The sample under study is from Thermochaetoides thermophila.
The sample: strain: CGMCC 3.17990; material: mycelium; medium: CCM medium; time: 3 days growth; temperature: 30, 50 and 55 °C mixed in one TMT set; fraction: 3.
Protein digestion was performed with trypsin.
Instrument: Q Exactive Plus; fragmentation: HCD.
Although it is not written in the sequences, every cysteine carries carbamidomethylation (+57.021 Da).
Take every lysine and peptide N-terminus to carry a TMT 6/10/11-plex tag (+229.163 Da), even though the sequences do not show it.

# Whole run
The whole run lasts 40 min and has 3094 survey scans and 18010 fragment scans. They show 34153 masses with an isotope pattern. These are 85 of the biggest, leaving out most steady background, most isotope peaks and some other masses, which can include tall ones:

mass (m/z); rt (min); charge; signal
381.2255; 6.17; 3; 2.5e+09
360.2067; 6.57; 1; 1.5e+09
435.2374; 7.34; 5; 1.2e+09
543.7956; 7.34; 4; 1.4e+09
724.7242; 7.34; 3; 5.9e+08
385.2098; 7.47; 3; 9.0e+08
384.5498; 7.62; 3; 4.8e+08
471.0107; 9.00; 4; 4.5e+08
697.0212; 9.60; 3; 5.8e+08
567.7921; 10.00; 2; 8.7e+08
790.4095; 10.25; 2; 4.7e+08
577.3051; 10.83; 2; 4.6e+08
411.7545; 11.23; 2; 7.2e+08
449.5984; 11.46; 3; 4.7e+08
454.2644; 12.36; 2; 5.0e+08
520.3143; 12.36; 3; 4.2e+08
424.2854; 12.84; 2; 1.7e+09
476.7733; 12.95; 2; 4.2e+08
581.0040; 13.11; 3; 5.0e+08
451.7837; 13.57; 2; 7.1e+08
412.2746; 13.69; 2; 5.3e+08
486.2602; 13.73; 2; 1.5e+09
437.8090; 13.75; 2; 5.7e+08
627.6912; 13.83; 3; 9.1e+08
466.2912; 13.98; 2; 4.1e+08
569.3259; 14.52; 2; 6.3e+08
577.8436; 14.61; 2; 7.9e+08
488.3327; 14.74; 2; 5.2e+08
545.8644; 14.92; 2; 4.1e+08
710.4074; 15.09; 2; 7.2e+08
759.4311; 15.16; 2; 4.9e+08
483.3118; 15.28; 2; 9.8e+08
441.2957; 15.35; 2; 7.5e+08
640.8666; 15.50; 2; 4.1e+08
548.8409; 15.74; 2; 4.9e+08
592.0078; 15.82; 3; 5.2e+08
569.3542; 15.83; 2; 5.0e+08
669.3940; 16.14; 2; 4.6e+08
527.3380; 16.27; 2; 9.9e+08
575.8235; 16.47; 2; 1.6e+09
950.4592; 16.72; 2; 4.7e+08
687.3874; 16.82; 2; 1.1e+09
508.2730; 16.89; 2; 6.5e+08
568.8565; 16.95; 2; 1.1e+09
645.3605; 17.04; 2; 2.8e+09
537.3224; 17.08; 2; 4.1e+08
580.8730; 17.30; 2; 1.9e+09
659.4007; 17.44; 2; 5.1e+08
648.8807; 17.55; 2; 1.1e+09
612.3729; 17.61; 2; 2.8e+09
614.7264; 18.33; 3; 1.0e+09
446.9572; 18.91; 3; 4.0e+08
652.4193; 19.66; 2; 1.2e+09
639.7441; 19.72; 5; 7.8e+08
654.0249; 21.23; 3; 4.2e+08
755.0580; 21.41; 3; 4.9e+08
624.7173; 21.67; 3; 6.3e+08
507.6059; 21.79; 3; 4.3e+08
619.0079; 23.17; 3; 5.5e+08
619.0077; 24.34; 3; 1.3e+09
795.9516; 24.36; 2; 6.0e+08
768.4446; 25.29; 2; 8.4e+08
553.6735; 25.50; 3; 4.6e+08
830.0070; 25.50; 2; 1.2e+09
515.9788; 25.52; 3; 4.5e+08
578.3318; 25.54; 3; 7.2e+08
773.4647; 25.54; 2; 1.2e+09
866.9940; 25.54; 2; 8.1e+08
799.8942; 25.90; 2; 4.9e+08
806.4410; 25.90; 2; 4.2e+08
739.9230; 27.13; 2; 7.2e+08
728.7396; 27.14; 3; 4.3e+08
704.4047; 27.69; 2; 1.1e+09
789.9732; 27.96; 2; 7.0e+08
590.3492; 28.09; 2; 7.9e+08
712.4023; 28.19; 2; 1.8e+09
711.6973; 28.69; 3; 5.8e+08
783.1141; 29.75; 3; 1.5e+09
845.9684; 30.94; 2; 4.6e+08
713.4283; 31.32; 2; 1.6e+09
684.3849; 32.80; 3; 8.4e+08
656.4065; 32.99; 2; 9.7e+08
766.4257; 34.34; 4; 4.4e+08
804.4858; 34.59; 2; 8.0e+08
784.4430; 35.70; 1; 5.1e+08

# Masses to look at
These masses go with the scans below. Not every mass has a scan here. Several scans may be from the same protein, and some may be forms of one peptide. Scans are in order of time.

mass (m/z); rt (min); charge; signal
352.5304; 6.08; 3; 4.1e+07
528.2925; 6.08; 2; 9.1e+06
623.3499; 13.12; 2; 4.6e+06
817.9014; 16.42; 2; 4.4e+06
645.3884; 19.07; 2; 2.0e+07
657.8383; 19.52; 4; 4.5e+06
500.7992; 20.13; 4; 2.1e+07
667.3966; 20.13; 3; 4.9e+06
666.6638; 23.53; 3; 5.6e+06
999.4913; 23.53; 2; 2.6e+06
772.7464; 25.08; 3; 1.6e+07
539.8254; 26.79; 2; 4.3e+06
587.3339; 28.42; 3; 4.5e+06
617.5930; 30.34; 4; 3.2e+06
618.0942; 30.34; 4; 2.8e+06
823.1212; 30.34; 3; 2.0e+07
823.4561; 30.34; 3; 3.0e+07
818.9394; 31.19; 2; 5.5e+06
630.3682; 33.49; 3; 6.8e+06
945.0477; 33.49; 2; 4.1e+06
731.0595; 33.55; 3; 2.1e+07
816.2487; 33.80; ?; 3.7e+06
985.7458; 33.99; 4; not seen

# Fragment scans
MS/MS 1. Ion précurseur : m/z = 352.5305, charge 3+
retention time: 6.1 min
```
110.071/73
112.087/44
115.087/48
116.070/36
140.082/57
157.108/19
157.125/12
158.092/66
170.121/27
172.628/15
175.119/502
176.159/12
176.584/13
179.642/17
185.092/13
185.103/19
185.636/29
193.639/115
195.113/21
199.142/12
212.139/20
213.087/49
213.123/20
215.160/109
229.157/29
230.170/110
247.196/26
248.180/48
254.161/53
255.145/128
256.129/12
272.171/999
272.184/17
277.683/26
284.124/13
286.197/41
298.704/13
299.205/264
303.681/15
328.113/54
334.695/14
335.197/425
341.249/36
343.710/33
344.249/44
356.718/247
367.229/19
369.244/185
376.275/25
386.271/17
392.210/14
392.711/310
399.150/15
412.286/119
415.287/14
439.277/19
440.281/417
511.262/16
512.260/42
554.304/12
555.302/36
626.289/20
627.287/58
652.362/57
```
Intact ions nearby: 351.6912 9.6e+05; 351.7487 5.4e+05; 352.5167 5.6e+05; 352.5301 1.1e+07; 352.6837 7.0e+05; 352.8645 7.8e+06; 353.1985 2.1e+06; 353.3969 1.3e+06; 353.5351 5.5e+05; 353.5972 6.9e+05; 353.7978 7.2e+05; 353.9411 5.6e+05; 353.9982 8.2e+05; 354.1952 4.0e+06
Top candidate: RAPDDPR
Probability: 0.99
Fragment assignments:
imm(R-NH3): 112.09
y1-H2O: 157.11
y1-NH3: 158.09
y1: 175.12
int(PD-CO): 185.09
b1²⁺: 193.64
int(PD): 213.09
b2²⁺: 229.16
cleaved tag: 230.17
y2-H2O: 254.16
y2-NH3: 255.15
y2: 272.17
b3²⁺: 277.68
int(APD): 284.12
int(PDD): 328.11
b4²⁺: 335.20
b1: 386.27
b5²⁺: 392.71
int(APDD): 399.15
b2-NH3: 440.28
b4-NH3: 652.36

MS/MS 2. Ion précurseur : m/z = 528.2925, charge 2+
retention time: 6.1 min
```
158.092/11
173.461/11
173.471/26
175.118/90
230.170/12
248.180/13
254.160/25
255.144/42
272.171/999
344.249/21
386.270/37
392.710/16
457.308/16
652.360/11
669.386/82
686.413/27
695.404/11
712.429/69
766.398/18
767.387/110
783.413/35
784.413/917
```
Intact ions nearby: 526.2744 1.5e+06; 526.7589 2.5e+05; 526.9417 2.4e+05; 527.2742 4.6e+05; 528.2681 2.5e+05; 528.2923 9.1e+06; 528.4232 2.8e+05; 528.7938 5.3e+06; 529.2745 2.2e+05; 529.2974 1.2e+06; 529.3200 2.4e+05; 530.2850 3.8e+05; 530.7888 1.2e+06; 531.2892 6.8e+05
Same neutral mass as scan 1, at another charge and at about the same time. The peaks in common include scan 1's b1, b5²⁺, y1 and y2.
Top candidate: RAPDDPR
Probability: 0.98
Fragment assignments:
y1-NH3: 158.09
y1: 175.12
cleaved tag: 230.17
y2-H2O: 254.16
y2-NH3: 255.14
y2: 272.17
b1: 386.27
b5²⁺: 392.71
b2: 457.31
b4-NH3: 652.36
b4: 669.39
b5-H2O: 766.40
b5-NH3: 767.39
b5: 784.41

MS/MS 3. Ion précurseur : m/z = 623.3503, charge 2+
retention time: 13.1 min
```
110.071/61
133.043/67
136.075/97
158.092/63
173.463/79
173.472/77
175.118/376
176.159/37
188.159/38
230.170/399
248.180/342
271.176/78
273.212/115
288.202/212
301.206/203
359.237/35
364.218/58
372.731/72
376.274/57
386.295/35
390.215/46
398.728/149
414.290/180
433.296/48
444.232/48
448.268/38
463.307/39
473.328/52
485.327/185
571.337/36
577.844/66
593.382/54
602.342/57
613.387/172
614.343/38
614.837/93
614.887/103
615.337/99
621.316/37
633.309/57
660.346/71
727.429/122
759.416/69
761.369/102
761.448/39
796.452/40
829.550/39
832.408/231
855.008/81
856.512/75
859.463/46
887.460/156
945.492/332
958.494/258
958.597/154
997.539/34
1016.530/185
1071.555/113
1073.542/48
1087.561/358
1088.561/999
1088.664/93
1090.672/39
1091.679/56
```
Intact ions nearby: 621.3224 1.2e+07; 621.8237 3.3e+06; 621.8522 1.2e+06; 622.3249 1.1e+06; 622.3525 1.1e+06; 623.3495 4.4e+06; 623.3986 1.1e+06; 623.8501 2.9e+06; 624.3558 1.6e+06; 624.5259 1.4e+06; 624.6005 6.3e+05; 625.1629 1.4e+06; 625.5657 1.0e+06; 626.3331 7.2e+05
Top candidate: ALAQNCALR
Probability: 0.99
Fragment assignments:
imm(C(cam)): 133.04
y1-NH3: 158.09
y1: 175.12
cleaved tag: 230.17
y2-NH3: 271.18
a1: 273.21
y2: 288.20
b1: 301.21
y3: 359.24
a2: 386.30
b2: 414.29
b3: 485.33
b4: 613.39
parent-H2O²⁺: 614.34
parent-NH3²⁺: 614.84
parent-NH3²⁺ M+1: 615.34
y5: 633.31
b5: 727.43
y6: 761.37
y7: 832.41
a6: 859.46
b6: 887.46
y8: 945.49
b7: 958.49

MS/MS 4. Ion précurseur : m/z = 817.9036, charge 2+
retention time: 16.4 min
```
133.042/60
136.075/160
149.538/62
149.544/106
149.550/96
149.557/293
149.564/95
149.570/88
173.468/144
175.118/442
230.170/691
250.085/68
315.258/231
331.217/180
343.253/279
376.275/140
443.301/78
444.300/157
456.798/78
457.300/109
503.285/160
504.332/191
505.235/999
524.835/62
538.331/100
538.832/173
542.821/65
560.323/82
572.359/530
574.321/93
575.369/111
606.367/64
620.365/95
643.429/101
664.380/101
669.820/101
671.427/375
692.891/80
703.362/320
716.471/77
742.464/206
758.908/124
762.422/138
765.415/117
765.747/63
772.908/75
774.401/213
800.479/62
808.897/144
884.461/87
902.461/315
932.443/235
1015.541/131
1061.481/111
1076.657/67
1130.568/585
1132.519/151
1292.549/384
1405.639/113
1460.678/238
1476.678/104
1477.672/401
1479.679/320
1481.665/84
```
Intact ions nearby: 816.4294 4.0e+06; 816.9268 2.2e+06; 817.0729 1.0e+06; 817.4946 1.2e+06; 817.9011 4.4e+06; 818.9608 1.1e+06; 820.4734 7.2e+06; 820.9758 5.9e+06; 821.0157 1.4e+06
Top candidate: ICAEAQLDGSADR
Probability: 0.99
Fragment assignments:
imm(C(cam)): 133.04
y1: 175.12
cleaved tag: 230.17
a1: 315.26
b1: 343.25
b2: 503.29
y5: 505.24
b3: 574.32
b4: 703.36
b5: 774.40
parent-H2O²⁺: 808.90
b6: 902.46
y9: 932.44
b7: 1015.54
y10: 1061.48
b8: 1130.57
y11: 1132.52
y12: 1292.55
b12: 1460.68

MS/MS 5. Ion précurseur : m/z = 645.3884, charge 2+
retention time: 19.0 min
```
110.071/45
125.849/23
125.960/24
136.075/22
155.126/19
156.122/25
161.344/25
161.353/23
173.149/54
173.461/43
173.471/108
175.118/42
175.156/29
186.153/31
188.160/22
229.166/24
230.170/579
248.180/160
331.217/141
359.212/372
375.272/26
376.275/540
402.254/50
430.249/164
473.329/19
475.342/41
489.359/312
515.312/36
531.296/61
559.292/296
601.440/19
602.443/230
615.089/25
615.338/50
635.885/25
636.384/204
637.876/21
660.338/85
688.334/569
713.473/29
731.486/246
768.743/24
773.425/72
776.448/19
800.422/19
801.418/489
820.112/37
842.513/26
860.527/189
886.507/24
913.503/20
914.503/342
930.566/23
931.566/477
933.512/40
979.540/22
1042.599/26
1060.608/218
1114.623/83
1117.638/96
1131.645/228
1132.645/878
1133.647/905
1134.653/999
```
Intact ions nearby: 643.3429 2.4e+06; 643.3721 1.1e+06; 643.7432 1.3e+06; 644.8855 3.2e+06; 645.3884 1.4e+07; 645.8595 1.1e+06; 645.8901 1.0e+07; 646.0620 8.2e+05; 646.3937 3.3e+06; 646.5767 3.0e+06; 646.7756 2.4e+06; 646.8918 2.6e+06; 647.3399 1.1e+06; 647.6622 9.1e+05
Top candidate: EAEEILK
Probability: 0.90
Alternatives: EAEELLK (confidence 0.10)
The sequence fits with Ile and with Leu.
Fragment assignments for the leading candidate:
cleaved tag: 230.17
a1: 331.22
b1: 359.21
y1: 376.28
a2: 402.25
b2: 430.25
y2: 489.36
a3: 531.30
b3: 559.29
y3: 602.44
parent-H2O²⁺: 636.38
a4: 660.34
b4: 688.33
y4-H2O: 713.47
y4: 731.49
a5: 773.43
b5: 801.42
y5-H2O: 842.51
y5: 860.53
a6: 886.51
b6: 914.50
y6: 931.57

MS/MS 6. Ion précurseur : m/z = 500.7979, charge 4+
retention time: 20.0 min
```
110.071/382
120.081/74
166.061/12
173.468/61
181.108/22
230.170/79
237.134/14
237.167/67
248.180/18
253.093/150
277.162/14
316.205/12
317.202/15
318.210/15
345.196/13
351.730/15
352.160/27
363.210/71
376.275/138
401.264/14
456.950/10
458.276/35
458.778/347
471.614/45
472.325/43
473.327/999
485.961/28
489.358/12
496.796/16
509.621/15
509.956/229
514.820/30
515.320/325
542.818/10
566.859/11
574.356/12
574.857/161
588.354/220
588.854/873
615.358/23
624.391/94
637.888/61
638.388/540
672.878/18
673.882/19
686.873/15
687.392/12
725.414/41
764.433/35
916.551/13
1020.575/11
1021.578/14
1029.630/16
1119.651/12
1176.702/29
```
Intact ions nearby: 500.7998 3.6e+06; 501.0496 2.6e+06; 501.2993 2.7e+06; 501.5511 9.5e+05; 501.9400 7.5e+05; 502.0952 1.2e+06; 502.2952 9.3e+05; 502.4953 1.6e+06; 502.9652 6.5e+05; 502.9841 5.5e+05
Top candidate: DKVDLFVHDPK
Probability: 0.99
Fragment assignments:
imm(H): 110.07
imm(F): 120.08
cleaved tag: 230.17
int(VH): 237.13
y2²⁺: 237.17
int(HD): 253.09
a1: 317.20
b1: 345.20
b2²⁺: 351.73
int(VHD): 352.16
y4²⁺: 363.21
y1: 376.28
b3²⁺: 401.26
b4²⁺: 458.78
b8³⁺: 471.61
y2: 473.33
b9³⁺: 509.96
b5²⁺: 515.32
y7²⁺: 542.82
y3: 588.35
b6²⁺: 588.85
b7²⁺: 638.39
y4: 725.41
b9²⁺: 764.43
b4: 916.55
b5: 1029.63
b6: 1176.70

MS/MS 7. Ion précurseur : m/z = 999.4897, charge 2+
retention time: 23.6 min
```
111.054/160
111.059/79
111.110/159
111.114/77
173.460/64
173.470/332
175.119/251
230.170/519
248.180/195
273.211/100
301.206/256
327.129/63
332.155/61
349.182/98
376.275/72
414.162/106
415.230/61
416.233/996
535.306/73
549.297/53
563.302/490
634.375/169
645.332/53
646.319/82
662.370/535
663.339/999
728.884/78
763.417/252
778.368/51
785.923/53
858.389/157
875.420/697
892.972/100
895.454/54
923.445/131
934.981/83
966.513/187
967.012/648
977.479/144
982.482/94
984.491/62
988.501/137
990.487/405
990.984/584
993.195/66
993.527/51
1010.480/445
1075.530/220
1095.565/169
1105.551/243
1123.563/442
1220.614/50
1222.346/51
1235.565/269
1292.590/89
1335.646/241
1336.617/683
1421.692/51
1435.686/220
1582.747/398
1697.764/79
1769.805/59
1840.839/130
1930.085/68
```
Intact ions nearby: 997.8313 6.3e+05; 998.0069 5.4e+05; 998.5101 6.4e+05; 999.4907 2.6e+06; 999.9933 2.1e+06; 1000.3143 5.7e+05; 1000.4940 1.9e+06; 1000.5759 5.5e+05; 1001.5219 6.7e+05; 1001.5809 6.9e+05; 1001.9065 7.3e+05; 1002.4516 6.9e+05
Top candidate: ADFVTCSLPDNSLSSR
Probability: 0.99
Fragment assignments:
y1: 175.12
cleaved tag: 230.17
a1: 273.21
b1: 301.21
int(PDN): 327.13
y3-NH3: 332.16
y3: 349.18
int(PDNS): 414.16
b2: 416.23
a3: 535.31
y5: 549.30
b3: 563.30
a4: 634.38
y6-H2O: 645.33
y6-NH3: 646.32
b4: 662.37
y6: 663.34
b5: 763.42
y7: 778.37
y8-NH3: 858.39
y8: 875.42
a6: 895.45
b6: 923.45
a7: 982.48
y9: 988.50
parent-H2O²⁺: 990.49
parent-NH3²⁺: 990.98
b7: 1010.48
y10: 1075.53
a8: 1095.57
b8-H2O: 1105.55
b8: 1123.56
b9: 1220.61
y11: 1235.57
b10: 1335.65
y12: 1336.62
y13: 1435.69
y14: 1582.75
y15: 1697.76

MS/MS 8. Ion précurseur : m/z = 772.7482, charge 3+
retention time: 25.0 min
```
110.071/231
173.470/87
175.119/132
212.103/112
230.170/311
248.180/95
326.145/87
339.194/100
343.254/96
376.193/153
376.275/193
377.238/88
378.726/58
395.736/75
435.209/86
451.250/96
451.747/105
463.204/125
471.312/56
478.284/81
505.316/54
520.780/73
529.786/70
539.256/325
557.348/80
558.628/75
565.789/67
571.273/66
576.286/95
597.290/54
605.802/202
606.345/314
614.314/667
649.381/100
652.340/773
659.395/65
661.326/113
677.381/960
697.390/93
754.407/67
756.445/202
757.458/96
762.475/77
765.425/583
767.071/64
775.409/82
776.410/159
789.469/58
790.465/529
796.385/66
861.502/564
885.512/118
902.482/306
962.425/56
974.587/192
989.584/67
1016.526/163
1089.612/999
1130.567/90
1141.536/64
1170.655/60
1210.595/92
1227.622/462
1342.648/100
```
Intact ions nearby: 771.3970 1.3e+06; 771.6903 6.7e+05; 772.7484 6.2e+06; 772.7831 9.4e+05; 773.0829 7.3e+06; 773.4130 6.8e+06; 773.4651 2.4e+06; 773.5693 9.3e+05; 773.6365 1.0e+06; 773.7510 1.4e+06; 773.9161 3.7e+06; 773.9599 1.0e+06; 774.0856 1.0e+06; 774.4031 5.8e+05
Top candidate: FTQAIALDPNNHILYSNR
Probability: 0.99
Fragment assignments:
imm(H): 110.07
y1: 175.12
int(PN): 212.10
cleaved tag: 230.17
int(PNN): 326.15
y3: 376.19
b1: 377.24
y7²⁺: 451.75
int(PNNH): 463.20
b2: 478.28
y4: 539.26
y9²⁺: 565.79
int(PNNHI): 576.29
y10-NH3²⁺: 605.80
b3: 606.35
y10²⁺: 614.31
y5: 652.34
b4: 677.38
a5: 762.48
y6: 765.43
parent-NH3³⁺: 767.07
b12²⁺: 776.41
b5: 790.47
b6: 861.50
y7: 902.48
b7: 974.59
y8: 1016.53
b8: 1089.61
y9: 1130.57
y10-NH3: 1210.60
y10: 1227.62
y11: 1342.65

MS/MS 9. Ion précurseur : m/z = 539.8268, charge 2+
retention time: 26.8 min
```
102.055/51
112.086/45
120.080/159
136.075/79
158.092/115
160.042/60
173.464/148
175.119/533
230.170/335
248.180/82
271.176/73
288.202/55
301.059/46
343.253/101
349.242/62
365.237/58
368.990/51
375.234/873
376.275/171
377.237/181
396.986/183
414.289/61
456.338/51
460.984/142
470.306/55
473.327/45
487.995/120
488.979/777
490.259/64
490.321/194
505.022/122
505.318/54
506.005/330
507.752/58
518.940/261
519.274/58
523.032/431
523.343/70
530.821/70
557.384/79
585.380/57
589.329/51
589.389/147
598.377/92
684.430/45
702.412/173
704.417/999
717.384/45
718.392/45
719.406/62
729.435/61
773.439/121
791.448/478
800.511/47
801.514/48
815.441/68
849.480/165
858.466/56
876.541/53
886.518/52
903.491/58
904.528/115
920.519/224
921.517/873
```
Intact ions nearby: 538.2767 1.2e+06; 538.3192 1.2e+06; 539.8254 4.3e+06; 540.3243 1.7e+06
Top candidate: FLVDSLR
Probability: 0.99
Fragment assignments:
imm(R-NH3): 112.09
imm(F): 120.08
y1-NH3: 158.09
y1: 175.12
cleaved tag: 230.17
y2-NH3: 271.18
y2: 288.20
a1: 349.24
y3: 375.23
b1: 377.24
y4: 490.26
b2: 490.32
parent-H2O²⁺: 530.82
y5: 589.33
b3: 589.39
y6: 702.41
b4: 704.42
b5-H2O: 773.44
b5: 791.45
a6: 876.54
b6-H2O: 886.52
b6: 904.53

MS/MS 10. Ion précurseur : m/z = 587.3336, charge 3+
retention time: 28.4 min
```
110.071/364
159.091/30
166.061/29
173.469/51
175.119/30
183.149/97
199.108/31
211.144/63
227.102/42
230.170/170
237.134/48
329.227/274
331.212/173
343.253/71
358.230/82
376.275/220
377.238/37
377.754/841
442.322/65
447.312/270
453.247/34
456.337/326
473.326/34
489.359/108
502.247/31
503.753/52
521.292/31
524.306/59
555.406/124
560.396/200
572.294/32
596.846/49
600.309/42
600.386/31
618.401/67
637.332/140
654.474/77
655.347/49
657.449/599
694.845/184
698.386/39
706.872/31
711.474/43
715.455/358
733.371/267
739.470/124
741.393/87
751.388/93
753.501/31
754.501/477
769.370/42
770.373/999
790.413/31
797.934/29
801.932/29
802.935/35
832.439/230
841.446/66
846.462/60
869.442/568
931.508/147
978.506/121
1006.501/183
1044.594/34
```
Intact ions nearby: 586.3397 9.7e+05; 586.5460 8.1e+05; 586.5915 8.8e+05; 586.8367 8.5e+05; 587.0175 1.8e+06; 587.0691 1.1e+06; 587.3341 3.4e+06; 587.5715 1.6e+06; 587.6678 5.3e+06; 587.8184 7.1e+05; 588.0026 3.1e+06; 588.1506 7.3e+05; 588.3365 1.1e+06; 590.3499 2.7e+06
Top candidate: FFMDVHPPLAK
Probability: 0.99
Fragment assignments:
imm(H): 110.07
int(PL-CO): 183.15
int(PL): 211.14
cleaved tag: 230.17
int(VH): 237.13
y4²⁺: 329.23
y1: 376.28
b1: 377.24
y5²⁺: 377.75
y2: 447.31
b6²⁺: 503.75
b2: 524.31
y3: 560.40
b3-H2O: 637.33
b3: 655.35
y4: 657.45
y5: 754.50
b4: 770.37
a5: 841.45
b5: 869.44
a6: 978.51
b6: 1006.50

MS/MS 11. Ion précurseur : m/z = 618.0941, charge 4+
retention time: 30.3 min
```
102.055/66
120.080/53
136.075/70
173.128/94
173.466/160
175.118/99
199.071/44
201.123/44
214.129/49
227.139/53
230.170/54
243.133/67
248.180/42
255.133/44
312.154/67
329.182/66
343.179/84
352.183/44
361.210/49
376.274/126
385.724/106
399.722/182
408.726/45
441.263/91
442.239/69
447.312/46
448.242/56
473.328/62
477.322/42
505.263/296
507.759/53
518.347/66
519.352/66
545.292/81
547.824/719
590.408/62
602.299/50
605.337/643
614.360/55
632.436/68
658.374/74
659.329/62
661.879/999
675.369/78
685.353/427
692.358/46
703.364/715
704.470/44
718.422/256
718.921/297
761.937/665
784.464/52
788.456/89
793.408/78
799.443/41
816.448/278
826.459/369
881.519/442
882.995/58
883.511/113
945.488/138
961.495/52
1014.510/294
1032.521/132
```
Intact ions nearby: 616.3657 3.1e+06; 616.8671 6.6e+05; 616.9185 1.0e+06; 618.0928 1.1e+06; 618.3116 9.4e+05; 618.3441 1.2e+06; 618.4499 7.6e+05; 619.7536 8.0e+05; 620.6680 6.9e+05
Top candidate: MSGPTLESILDGRPPVTVNVR with an M+2 precursor
Probability: 0.99
Fragment assignments:
imm(E): 102.06
int(SI-CO): 173.13
y1: 175.12
int(SI): 201.12
int(GR): 214.13
cleaved tag: 230.17
int(LE): 243.13
b1: 361.21
y8²⁺: 441.26
int(LDGR): 442.24
b2: 448.24
b3: 505.26
y10²⁺: 547.82
y11²⁺: 605.34
y12²⁺: 661.88
a5: 675.37
b5-H2O: 685.35
b5: 703.36
y13²⁺: 718.42
y13²⁺ M+1: 718.92
y14²⁺: 761.94
y7: 784.46
a6: 788.46
b6: 816.45
y15²⁺: 826.46
y8: 881.52
y16²⁺: 883.00
b7: 945.49
b8-H2O: 1014.51
b8: 1032.52

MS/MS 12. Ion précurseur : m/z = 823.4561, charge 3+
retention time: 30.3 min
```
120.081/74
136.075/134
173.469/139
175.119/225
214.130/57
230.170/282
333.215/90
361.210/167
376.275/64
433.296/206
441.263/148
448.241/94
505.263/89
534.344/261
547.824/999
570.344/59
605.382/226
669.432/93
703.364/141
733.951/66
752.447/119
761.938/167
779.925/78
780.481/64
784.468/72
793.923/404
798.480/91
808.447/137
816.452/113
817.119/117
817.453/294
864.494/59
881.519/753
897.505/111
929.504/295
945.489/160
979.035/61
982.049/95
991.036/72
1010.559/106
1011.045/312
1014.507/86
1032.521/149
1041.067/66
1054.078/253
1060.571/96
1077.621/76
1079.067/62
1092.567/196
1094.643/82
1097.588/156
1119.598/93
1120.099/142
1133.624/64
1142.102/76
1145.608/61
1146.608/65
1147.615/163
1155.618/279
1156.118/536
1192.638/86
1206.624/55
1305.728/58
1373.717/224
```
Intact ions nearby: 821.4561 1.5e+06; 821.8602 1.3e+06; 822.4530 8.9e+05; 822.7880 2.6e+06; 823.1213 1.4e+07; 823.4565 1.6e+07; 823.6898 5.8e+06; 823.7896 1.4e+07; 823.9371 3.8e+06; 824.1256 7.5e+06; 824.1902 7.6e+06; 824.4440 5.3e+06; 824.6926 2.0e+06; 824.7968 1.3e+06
Top candidate: MSGPTLESILDGRPPVTVNVR with an M+1 precursor
Probability: 0.99
Fragment assignments:
y1: 175.12
int(GR): 214.13
cleaved tag: 230.17
a1: 333.22
b1: 361.21
y8²⁺: 441.26
b2: 448.24
b3: 505.26
y10²⁺: 547.82
b5: 703.36
y14²⁺: 761.94
y7: 784.47
b13²⁺: 793.92
b6: 816.45
parent-H2O³⁺: 817.12
parent-NH3³⁺: 817.45
y8-NH3: 864.49
y8: 881.52
b7: 945.49
y18²⁺: 982.05
b17²⁺: 991.04
y19²⁺: 1010.56
b8-H2O: 1014.51
b8: 1032.52
y20²⁺: 1054.08
y10-NH3: 1077.62
y10: 1094.64
b19²⁺: 1097.59
b9: 1145.61
b9 M+1: 1146.61
y11-NH3: 1192.64
y12-NH3: 1305.73
b11: 1373.72

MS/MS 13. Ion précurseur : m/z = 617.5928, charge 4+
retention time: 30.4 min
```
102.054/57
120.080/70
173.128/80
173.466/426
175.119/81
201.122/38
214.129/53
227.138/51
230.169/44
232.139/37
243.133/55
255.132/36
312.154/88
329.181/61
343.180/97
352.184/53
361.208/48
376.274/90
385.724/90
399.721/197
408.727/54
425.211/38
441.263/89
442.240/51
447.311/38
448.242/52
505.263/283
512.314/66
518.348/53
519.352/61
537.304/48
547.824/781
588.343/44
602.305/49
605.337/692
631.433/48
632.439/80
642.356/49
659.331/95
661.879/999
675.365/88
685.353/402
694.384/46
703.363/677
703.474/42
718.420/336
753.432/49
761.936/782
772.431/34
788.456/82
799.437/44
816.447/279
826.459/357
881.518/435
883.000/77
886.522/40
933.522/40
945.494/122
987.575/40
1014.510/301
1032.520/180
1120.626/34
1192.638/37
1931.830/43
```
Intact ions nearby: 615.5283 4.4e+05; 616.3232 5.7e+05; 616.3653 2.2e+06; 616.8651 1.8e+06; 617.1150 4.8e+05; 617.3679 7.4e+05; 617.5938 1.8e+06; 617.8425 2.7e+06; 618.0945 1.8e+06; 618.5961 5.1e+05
Top candidate: MSGPTLESILDGRPPVTVNVR
Probability: 0.99
Fragment assignments:
imm(E): 102.05
int(SI-CO): 173.13
y1: 175.12
int(SI): 201.12
int(GR): 214.13
cleaved tag: 230.17
int(LE): 243.13
b1: 361.21
y8²⁺: 441.26
int(LDGR): 442.24
b2: 448.24
b3: 505.26
y10²⁺: 547.82
y5: 588.34
y11²⁺: 605.34
y12²⁺: 661.88
a5: 675.37
b5-H2O: 685.35
b5: 703.36
y13²⁺: 718.42
y14²⁺: 761.94
a6: 788.46
b6: 816.45
y15²⁺: 826.46
y8: 881.52
y16²⁺: 883.00
y17²⁺: 933.52
b7: 945.49
b8-H2O: 1014.51
b8: 1032.52
y11-NH3: 1192.64

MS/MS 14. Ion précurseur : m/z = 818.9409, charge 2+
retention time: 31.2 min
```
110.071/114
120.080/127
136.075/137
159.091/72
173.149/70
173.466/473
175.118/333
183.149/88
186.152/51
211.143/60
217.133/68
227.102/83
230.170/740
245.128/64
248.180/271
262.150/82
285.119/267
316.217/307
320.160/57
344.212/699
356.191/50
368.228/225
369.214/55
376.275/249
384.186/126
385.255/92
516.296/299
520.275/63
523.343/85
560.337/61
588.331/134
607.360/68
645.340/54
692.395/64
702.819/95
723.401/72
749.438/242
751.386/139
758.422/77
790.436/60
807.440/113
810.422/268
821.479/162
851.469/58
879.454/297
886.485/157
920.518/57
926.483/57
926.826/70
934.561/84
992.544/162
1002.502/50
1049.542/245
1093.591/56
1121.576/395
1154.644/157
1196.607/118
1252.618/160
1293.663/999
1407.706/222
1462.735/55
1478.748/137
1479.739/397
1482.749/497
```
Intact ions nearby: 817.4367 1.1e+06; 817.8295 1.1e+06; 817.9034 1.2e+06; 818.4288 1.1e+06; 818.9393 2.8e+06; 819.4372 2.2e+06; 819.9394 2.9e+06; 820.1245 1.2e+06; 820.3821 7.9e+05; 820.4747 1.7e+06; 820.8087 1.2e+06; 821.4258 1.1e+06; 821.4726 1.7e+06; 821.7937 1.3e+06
Top candidate: NPFYQLEMPIR
Probability: 0.99
Fragment assignments:
imm(F): 120.08
imm(Y): 136.08
y1: 175.12
int(PI-CO): 183.15
int(PI): 211.14
int(PF-CO): 217.13
cleaved tag: 230.17
int(PF): 245.13
a1: 316.22
b1: 344.21
y3-NH3: 368.23
y3: 385.26
y4: 516.30
a3: 560.34
b3: 588.33
y5: 645.34
a4: 723.40
b4: 751.39
y6: 758.42
parent-NH3²⁺: 810.42
b5: 879.45
y7: 886.49
b6: 992.54
y8: 1049.54
a7: 1093.59
b7: 1121.58
y9: 1196.61
b8: 1252.62
y10: 1293.66

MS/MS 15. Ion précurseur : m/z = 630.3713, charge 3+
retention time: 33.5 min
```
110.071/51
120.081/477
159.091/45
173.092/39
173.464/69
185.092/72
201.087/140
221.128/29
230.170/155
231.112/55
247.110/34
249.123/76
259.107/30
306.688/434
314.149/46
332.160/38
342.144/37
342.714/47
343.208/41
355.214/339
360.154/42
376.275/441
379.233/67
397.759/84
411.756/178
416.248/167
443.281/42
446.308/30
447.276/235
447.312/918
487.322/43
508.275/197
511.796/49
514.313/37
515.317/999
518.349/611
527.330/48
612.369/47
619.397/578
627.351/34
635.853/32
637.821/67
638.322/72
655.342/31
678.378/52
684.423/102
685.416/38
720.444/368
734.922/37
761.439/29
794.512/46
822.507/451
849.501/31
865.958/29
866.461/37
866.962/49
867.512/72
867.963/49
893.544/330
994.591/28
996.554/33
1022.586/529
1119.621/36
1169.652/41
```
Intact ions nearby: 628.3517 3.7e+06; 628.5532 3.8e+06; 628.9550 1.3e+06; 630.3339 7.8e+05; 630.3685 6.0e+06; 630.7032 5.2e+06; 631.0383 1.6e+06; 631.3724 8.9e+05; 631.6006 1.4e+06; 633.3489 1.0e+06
Top candidate: WVPPLAEFTTAAK
Probability: 0.99
Fragment assignments:
imm(F): 120.08
imm(W): 159.09
int(TA): 173.09
int(AE): 201.09
int(FT-CO): 221.13
cleaved tag: 230.17
int(FT-H2O): 231.11
int(FT): 249.12
y1: 376.28
int(PPLA): 379.23
b1: 416.25
y2: 447.31
a2: 487.32
int(PPLAE): 508.28
b2: 515.32
y3: 518.35
b3: 612.37
y4: 619.40
int(PPLAEF): 655.34
y5: 720.44
a5: 794.51
b5: 822.51
y6-H2O: 849.50
y6: 867.51
b6: 893.54
a7: 994.59
y7: 996.55
b7: 1022.59
b8: 1169.65

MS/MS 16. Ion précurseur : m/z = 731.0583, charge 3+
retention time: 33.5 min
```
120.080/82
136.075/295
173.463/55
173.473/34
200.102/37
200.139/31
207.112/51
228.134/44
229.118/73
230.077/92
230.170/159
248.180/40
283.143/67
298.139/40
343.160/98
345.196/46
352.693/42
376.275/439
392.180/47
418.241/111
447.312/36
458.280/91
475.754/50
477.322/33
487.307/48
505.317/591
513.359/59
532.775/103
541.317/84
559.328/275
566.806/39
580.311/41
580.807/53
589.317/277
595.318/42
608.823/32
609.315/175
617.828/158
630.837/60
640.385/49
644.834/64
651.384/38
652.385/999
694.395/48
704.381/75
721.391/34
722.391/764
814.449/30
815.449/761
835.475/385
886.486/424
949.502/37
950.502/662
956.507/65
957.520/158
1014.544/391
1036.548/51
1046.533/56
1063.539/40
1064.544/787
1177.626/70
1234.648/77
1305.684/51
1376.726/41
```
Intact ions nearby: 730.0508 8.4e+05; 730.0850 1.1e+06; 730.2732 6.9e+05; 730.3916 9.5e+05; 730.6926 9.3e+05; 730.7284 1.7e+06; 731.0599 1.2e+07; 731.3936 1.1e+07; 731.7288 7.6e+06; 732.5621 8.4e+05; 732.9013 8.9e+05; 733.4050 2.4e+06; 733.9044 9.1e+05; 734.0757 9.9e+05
Top candidate: DITYLN(+0.98)NLGAAYFEK
Probability: 0.99
Fragment assignments:
imm(F): 120.08
imm(Y): 136.08
int(GAA): 200.10
int(NL-CO): 200.14
int(NL): 228.13
int(LN(+0.98)): 229.12
int(N(+0.98)N): 230.08
cleaved tag: 230.17
int(LN(+0.98)N): 343.16
b1: 345.20
y1: 376.28
int(YLN(+0.98)): 392.18
b2: 458.28
y2-H2O: 487.31
y2: 505.32
b3-H2O: 541.32
b3: 559.33
y3: 652.39
a4: 694.40
b4-H2O: 704.38
b4: 722.39
y4: 815.45
b5: 835.48
y5: 886.49
b6: 950.50
y6: 957.52
y7: 1014.54
a7: 1036.55
b7-H2O: 1046.53
b7: 1064.54
b8: 1177.63
b9: 1234.65
b10: 1305.68
b11: 1376.73

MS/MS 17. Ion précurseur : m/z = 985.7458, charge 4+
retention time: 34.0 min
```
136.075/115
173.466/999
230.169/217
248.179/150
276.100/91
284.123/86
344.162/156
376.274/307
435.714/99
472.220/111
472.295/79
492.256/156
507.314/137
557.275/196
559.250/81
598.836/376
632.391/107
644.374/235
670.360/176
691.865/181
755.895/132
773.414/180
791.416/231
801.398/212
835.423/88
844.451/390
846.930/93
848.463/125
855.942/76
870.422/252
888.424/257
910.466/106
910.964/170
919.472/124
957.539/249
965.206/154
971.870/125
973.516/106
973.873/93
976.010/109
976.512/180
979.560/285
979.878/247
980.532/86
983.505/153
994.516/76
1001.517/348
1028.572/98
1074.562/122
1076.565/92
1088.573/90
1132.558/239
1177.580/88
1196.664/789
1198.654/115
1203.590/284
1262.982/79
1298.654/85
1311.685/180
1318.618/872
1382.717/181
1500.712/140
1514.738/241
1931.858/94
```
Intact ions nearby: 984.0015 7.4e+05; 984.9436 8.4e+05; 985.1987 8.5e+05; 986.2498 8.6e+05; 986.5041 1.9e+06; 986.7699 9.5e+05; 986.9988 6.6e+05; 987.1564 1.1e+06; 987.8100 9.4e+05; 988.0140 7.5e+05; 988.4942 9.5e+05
Top candidate: DPDIMSIMADPVM(+15.99)QSILQQAQADPAALAEHMK
Probability: 0.99
Fragment assignments:
cleaved tag: 230.17
int(M(+15.99)Q): 276.10
int(ADP): 284.12
int(PVM(+15.99)): 344.16
y1: 376.27
int(PVM(+15.99)Q): 472.22
y2: 507.31
b3: 557.28
int(PVM(+15.99)QS): 559.25
y9²⁺: 598.84
y3: 644.37
b4: 670.36
y11²⁺: 691.87
y12²⁺: 755.90
y4: 773.41
y13²⁺: 791.42
b5: 801.40
y5: 844.45
y14-NH3²⁺: 846.93
b6-H2O: 870.42
b6: 888.42
y15-H2O²⁺: 910.47
y15-NH3²⁺: 910.96
y15²⁺: 919.47
y6: 957.54
a7: 973.52
y16²⁺: 976.01
y16²⁺ M+1: 976.51
b7-H2O: 983.51
b7: 1001.52
y7: 1028.57
b8: 1132.56
y9: 1196.66
b9: 1203.59
y10: 1311.69
b10: 1318.62
y11: 1382.72
b12: 1514.74

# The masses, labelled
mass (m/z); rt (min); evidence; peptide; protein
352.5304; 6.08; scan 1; RAPDDPR; Putative heat shock protein (G0SBY8)
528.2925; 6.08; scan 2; RAPDDPR; Putative heat shock protein (G0SBY8)
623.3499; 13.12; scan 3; ALAQNCALR; LRR-containing protein second PH domain-containing protein (G0S4H7)
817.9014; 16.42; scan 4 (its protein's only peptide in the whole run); ICAEAQLDGSADR; Uncharacterized protein (G0RXS0) (rests on one peptide)
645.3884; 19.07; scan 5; EAEEILK; Putative 40S ribosomal protein (G0S2Y0)
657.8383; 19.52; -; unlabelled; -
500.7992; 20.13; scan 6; DKVDLFVHDPK; Putative 40S ribosomal protein (G0S2Y0)
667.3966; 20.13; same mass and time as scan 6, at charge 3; DKVDLFVHDPK; Putative 40S ribosomal protein (G0S2Y0)
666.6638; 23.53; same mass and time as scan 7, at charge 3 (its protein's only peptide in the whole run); ADFVTCSLPDNSLSSR; SH3 domain-containing protein (G0S6E8) (rests on one peptide)
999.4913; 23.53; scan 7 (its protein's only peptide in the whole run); ADFVTCSLPDNSLSSR; SH3 domain-containing protein (G0S6E8) (rests on one peptide)
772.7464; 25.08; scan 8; FTQAIALDPNNHILYSNR; Putative heat shock protein (G0SBY8)
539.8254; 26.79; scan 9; FLVDSLR; LRR-containing protein second PH domain-containing protein (G0S4H7)
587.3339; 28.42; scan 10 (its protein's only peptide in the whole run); FFMDVHPPLAK; Dolichyl-phosphate-mannose--protein mannosyltransferase (G0S0X1) (rests on one peptide)
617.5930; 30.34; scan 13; MSGPTLESILDGRPPVTVNVR; Putative 40S ribosomal protein (G0S2Y0)
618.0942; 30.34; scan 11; MSGPTLESILDGRPPVTVNVR with an M+2 precursor; Putative 40S ribosomal protein (G0S2Y0)
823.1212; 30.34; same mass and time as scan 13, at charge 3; MSGPTLESILDGRPPVTVNVR; Putative 40S ribosomal protein (G0S2Y0)
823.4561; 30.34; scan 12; MSGPTLESILDGRPPVTVNVR with an M+1 precursor; Putative 40S ribosomal protein (G0S2Y0)
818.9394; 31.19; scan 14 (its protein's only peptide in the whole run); NPFYQLEMPIR; Trafficking protein particle complex subunit (G0RZJ9) (rests on one peptide)
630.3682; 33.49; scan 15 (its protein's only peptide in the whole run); WVPPLAEFTTAAK; Kinesin-like protein (G0S663) (rests on one peptide)
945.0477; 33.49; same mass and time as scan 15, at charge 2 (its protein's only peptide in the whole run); WVPPLAEFTTAAK; Kinesin-like protein (G0S663) (rests on one peptide)
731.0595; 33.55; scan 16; DITYLN(+0.98)NLGAAYFEK; Putative heat shock protein (G0SBY8)
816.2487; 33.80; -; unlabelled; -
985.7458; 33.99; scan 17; DPDIMSIMADPVM(+15.99)QSILQQAQADPAALAEHMK; Putative heat shock protein (G0SBY8)

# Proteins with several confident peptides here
- Scans 1, 2, 8, 16 and 17: 4 peptides of Putative heat shock protein (CTHT_0055270, G0SBY8, Chaetomium thermophilum). These scans cover residues 27-44, 289-303, 420-426 and 531-562 of its 583 residues.
- Scans 3 and 9: 2 peptides of LRR-containing protein second PH domain-containing protein (CTHT_0022870, G0S4H7, Chaetomium thermophilum). These scans cover residues 1072-1080 and 1102-1108 of its 1328 residues.
- Scans 5, 6, 11, 12 and 13: 3 peptides of Putative 40S ribosomal protein (CTHT_0018890, G0S2Y0, Chaetomium thermophilum). These scans cover residues 247-267, 550-560 and 1065-1071 of its 1118 residues.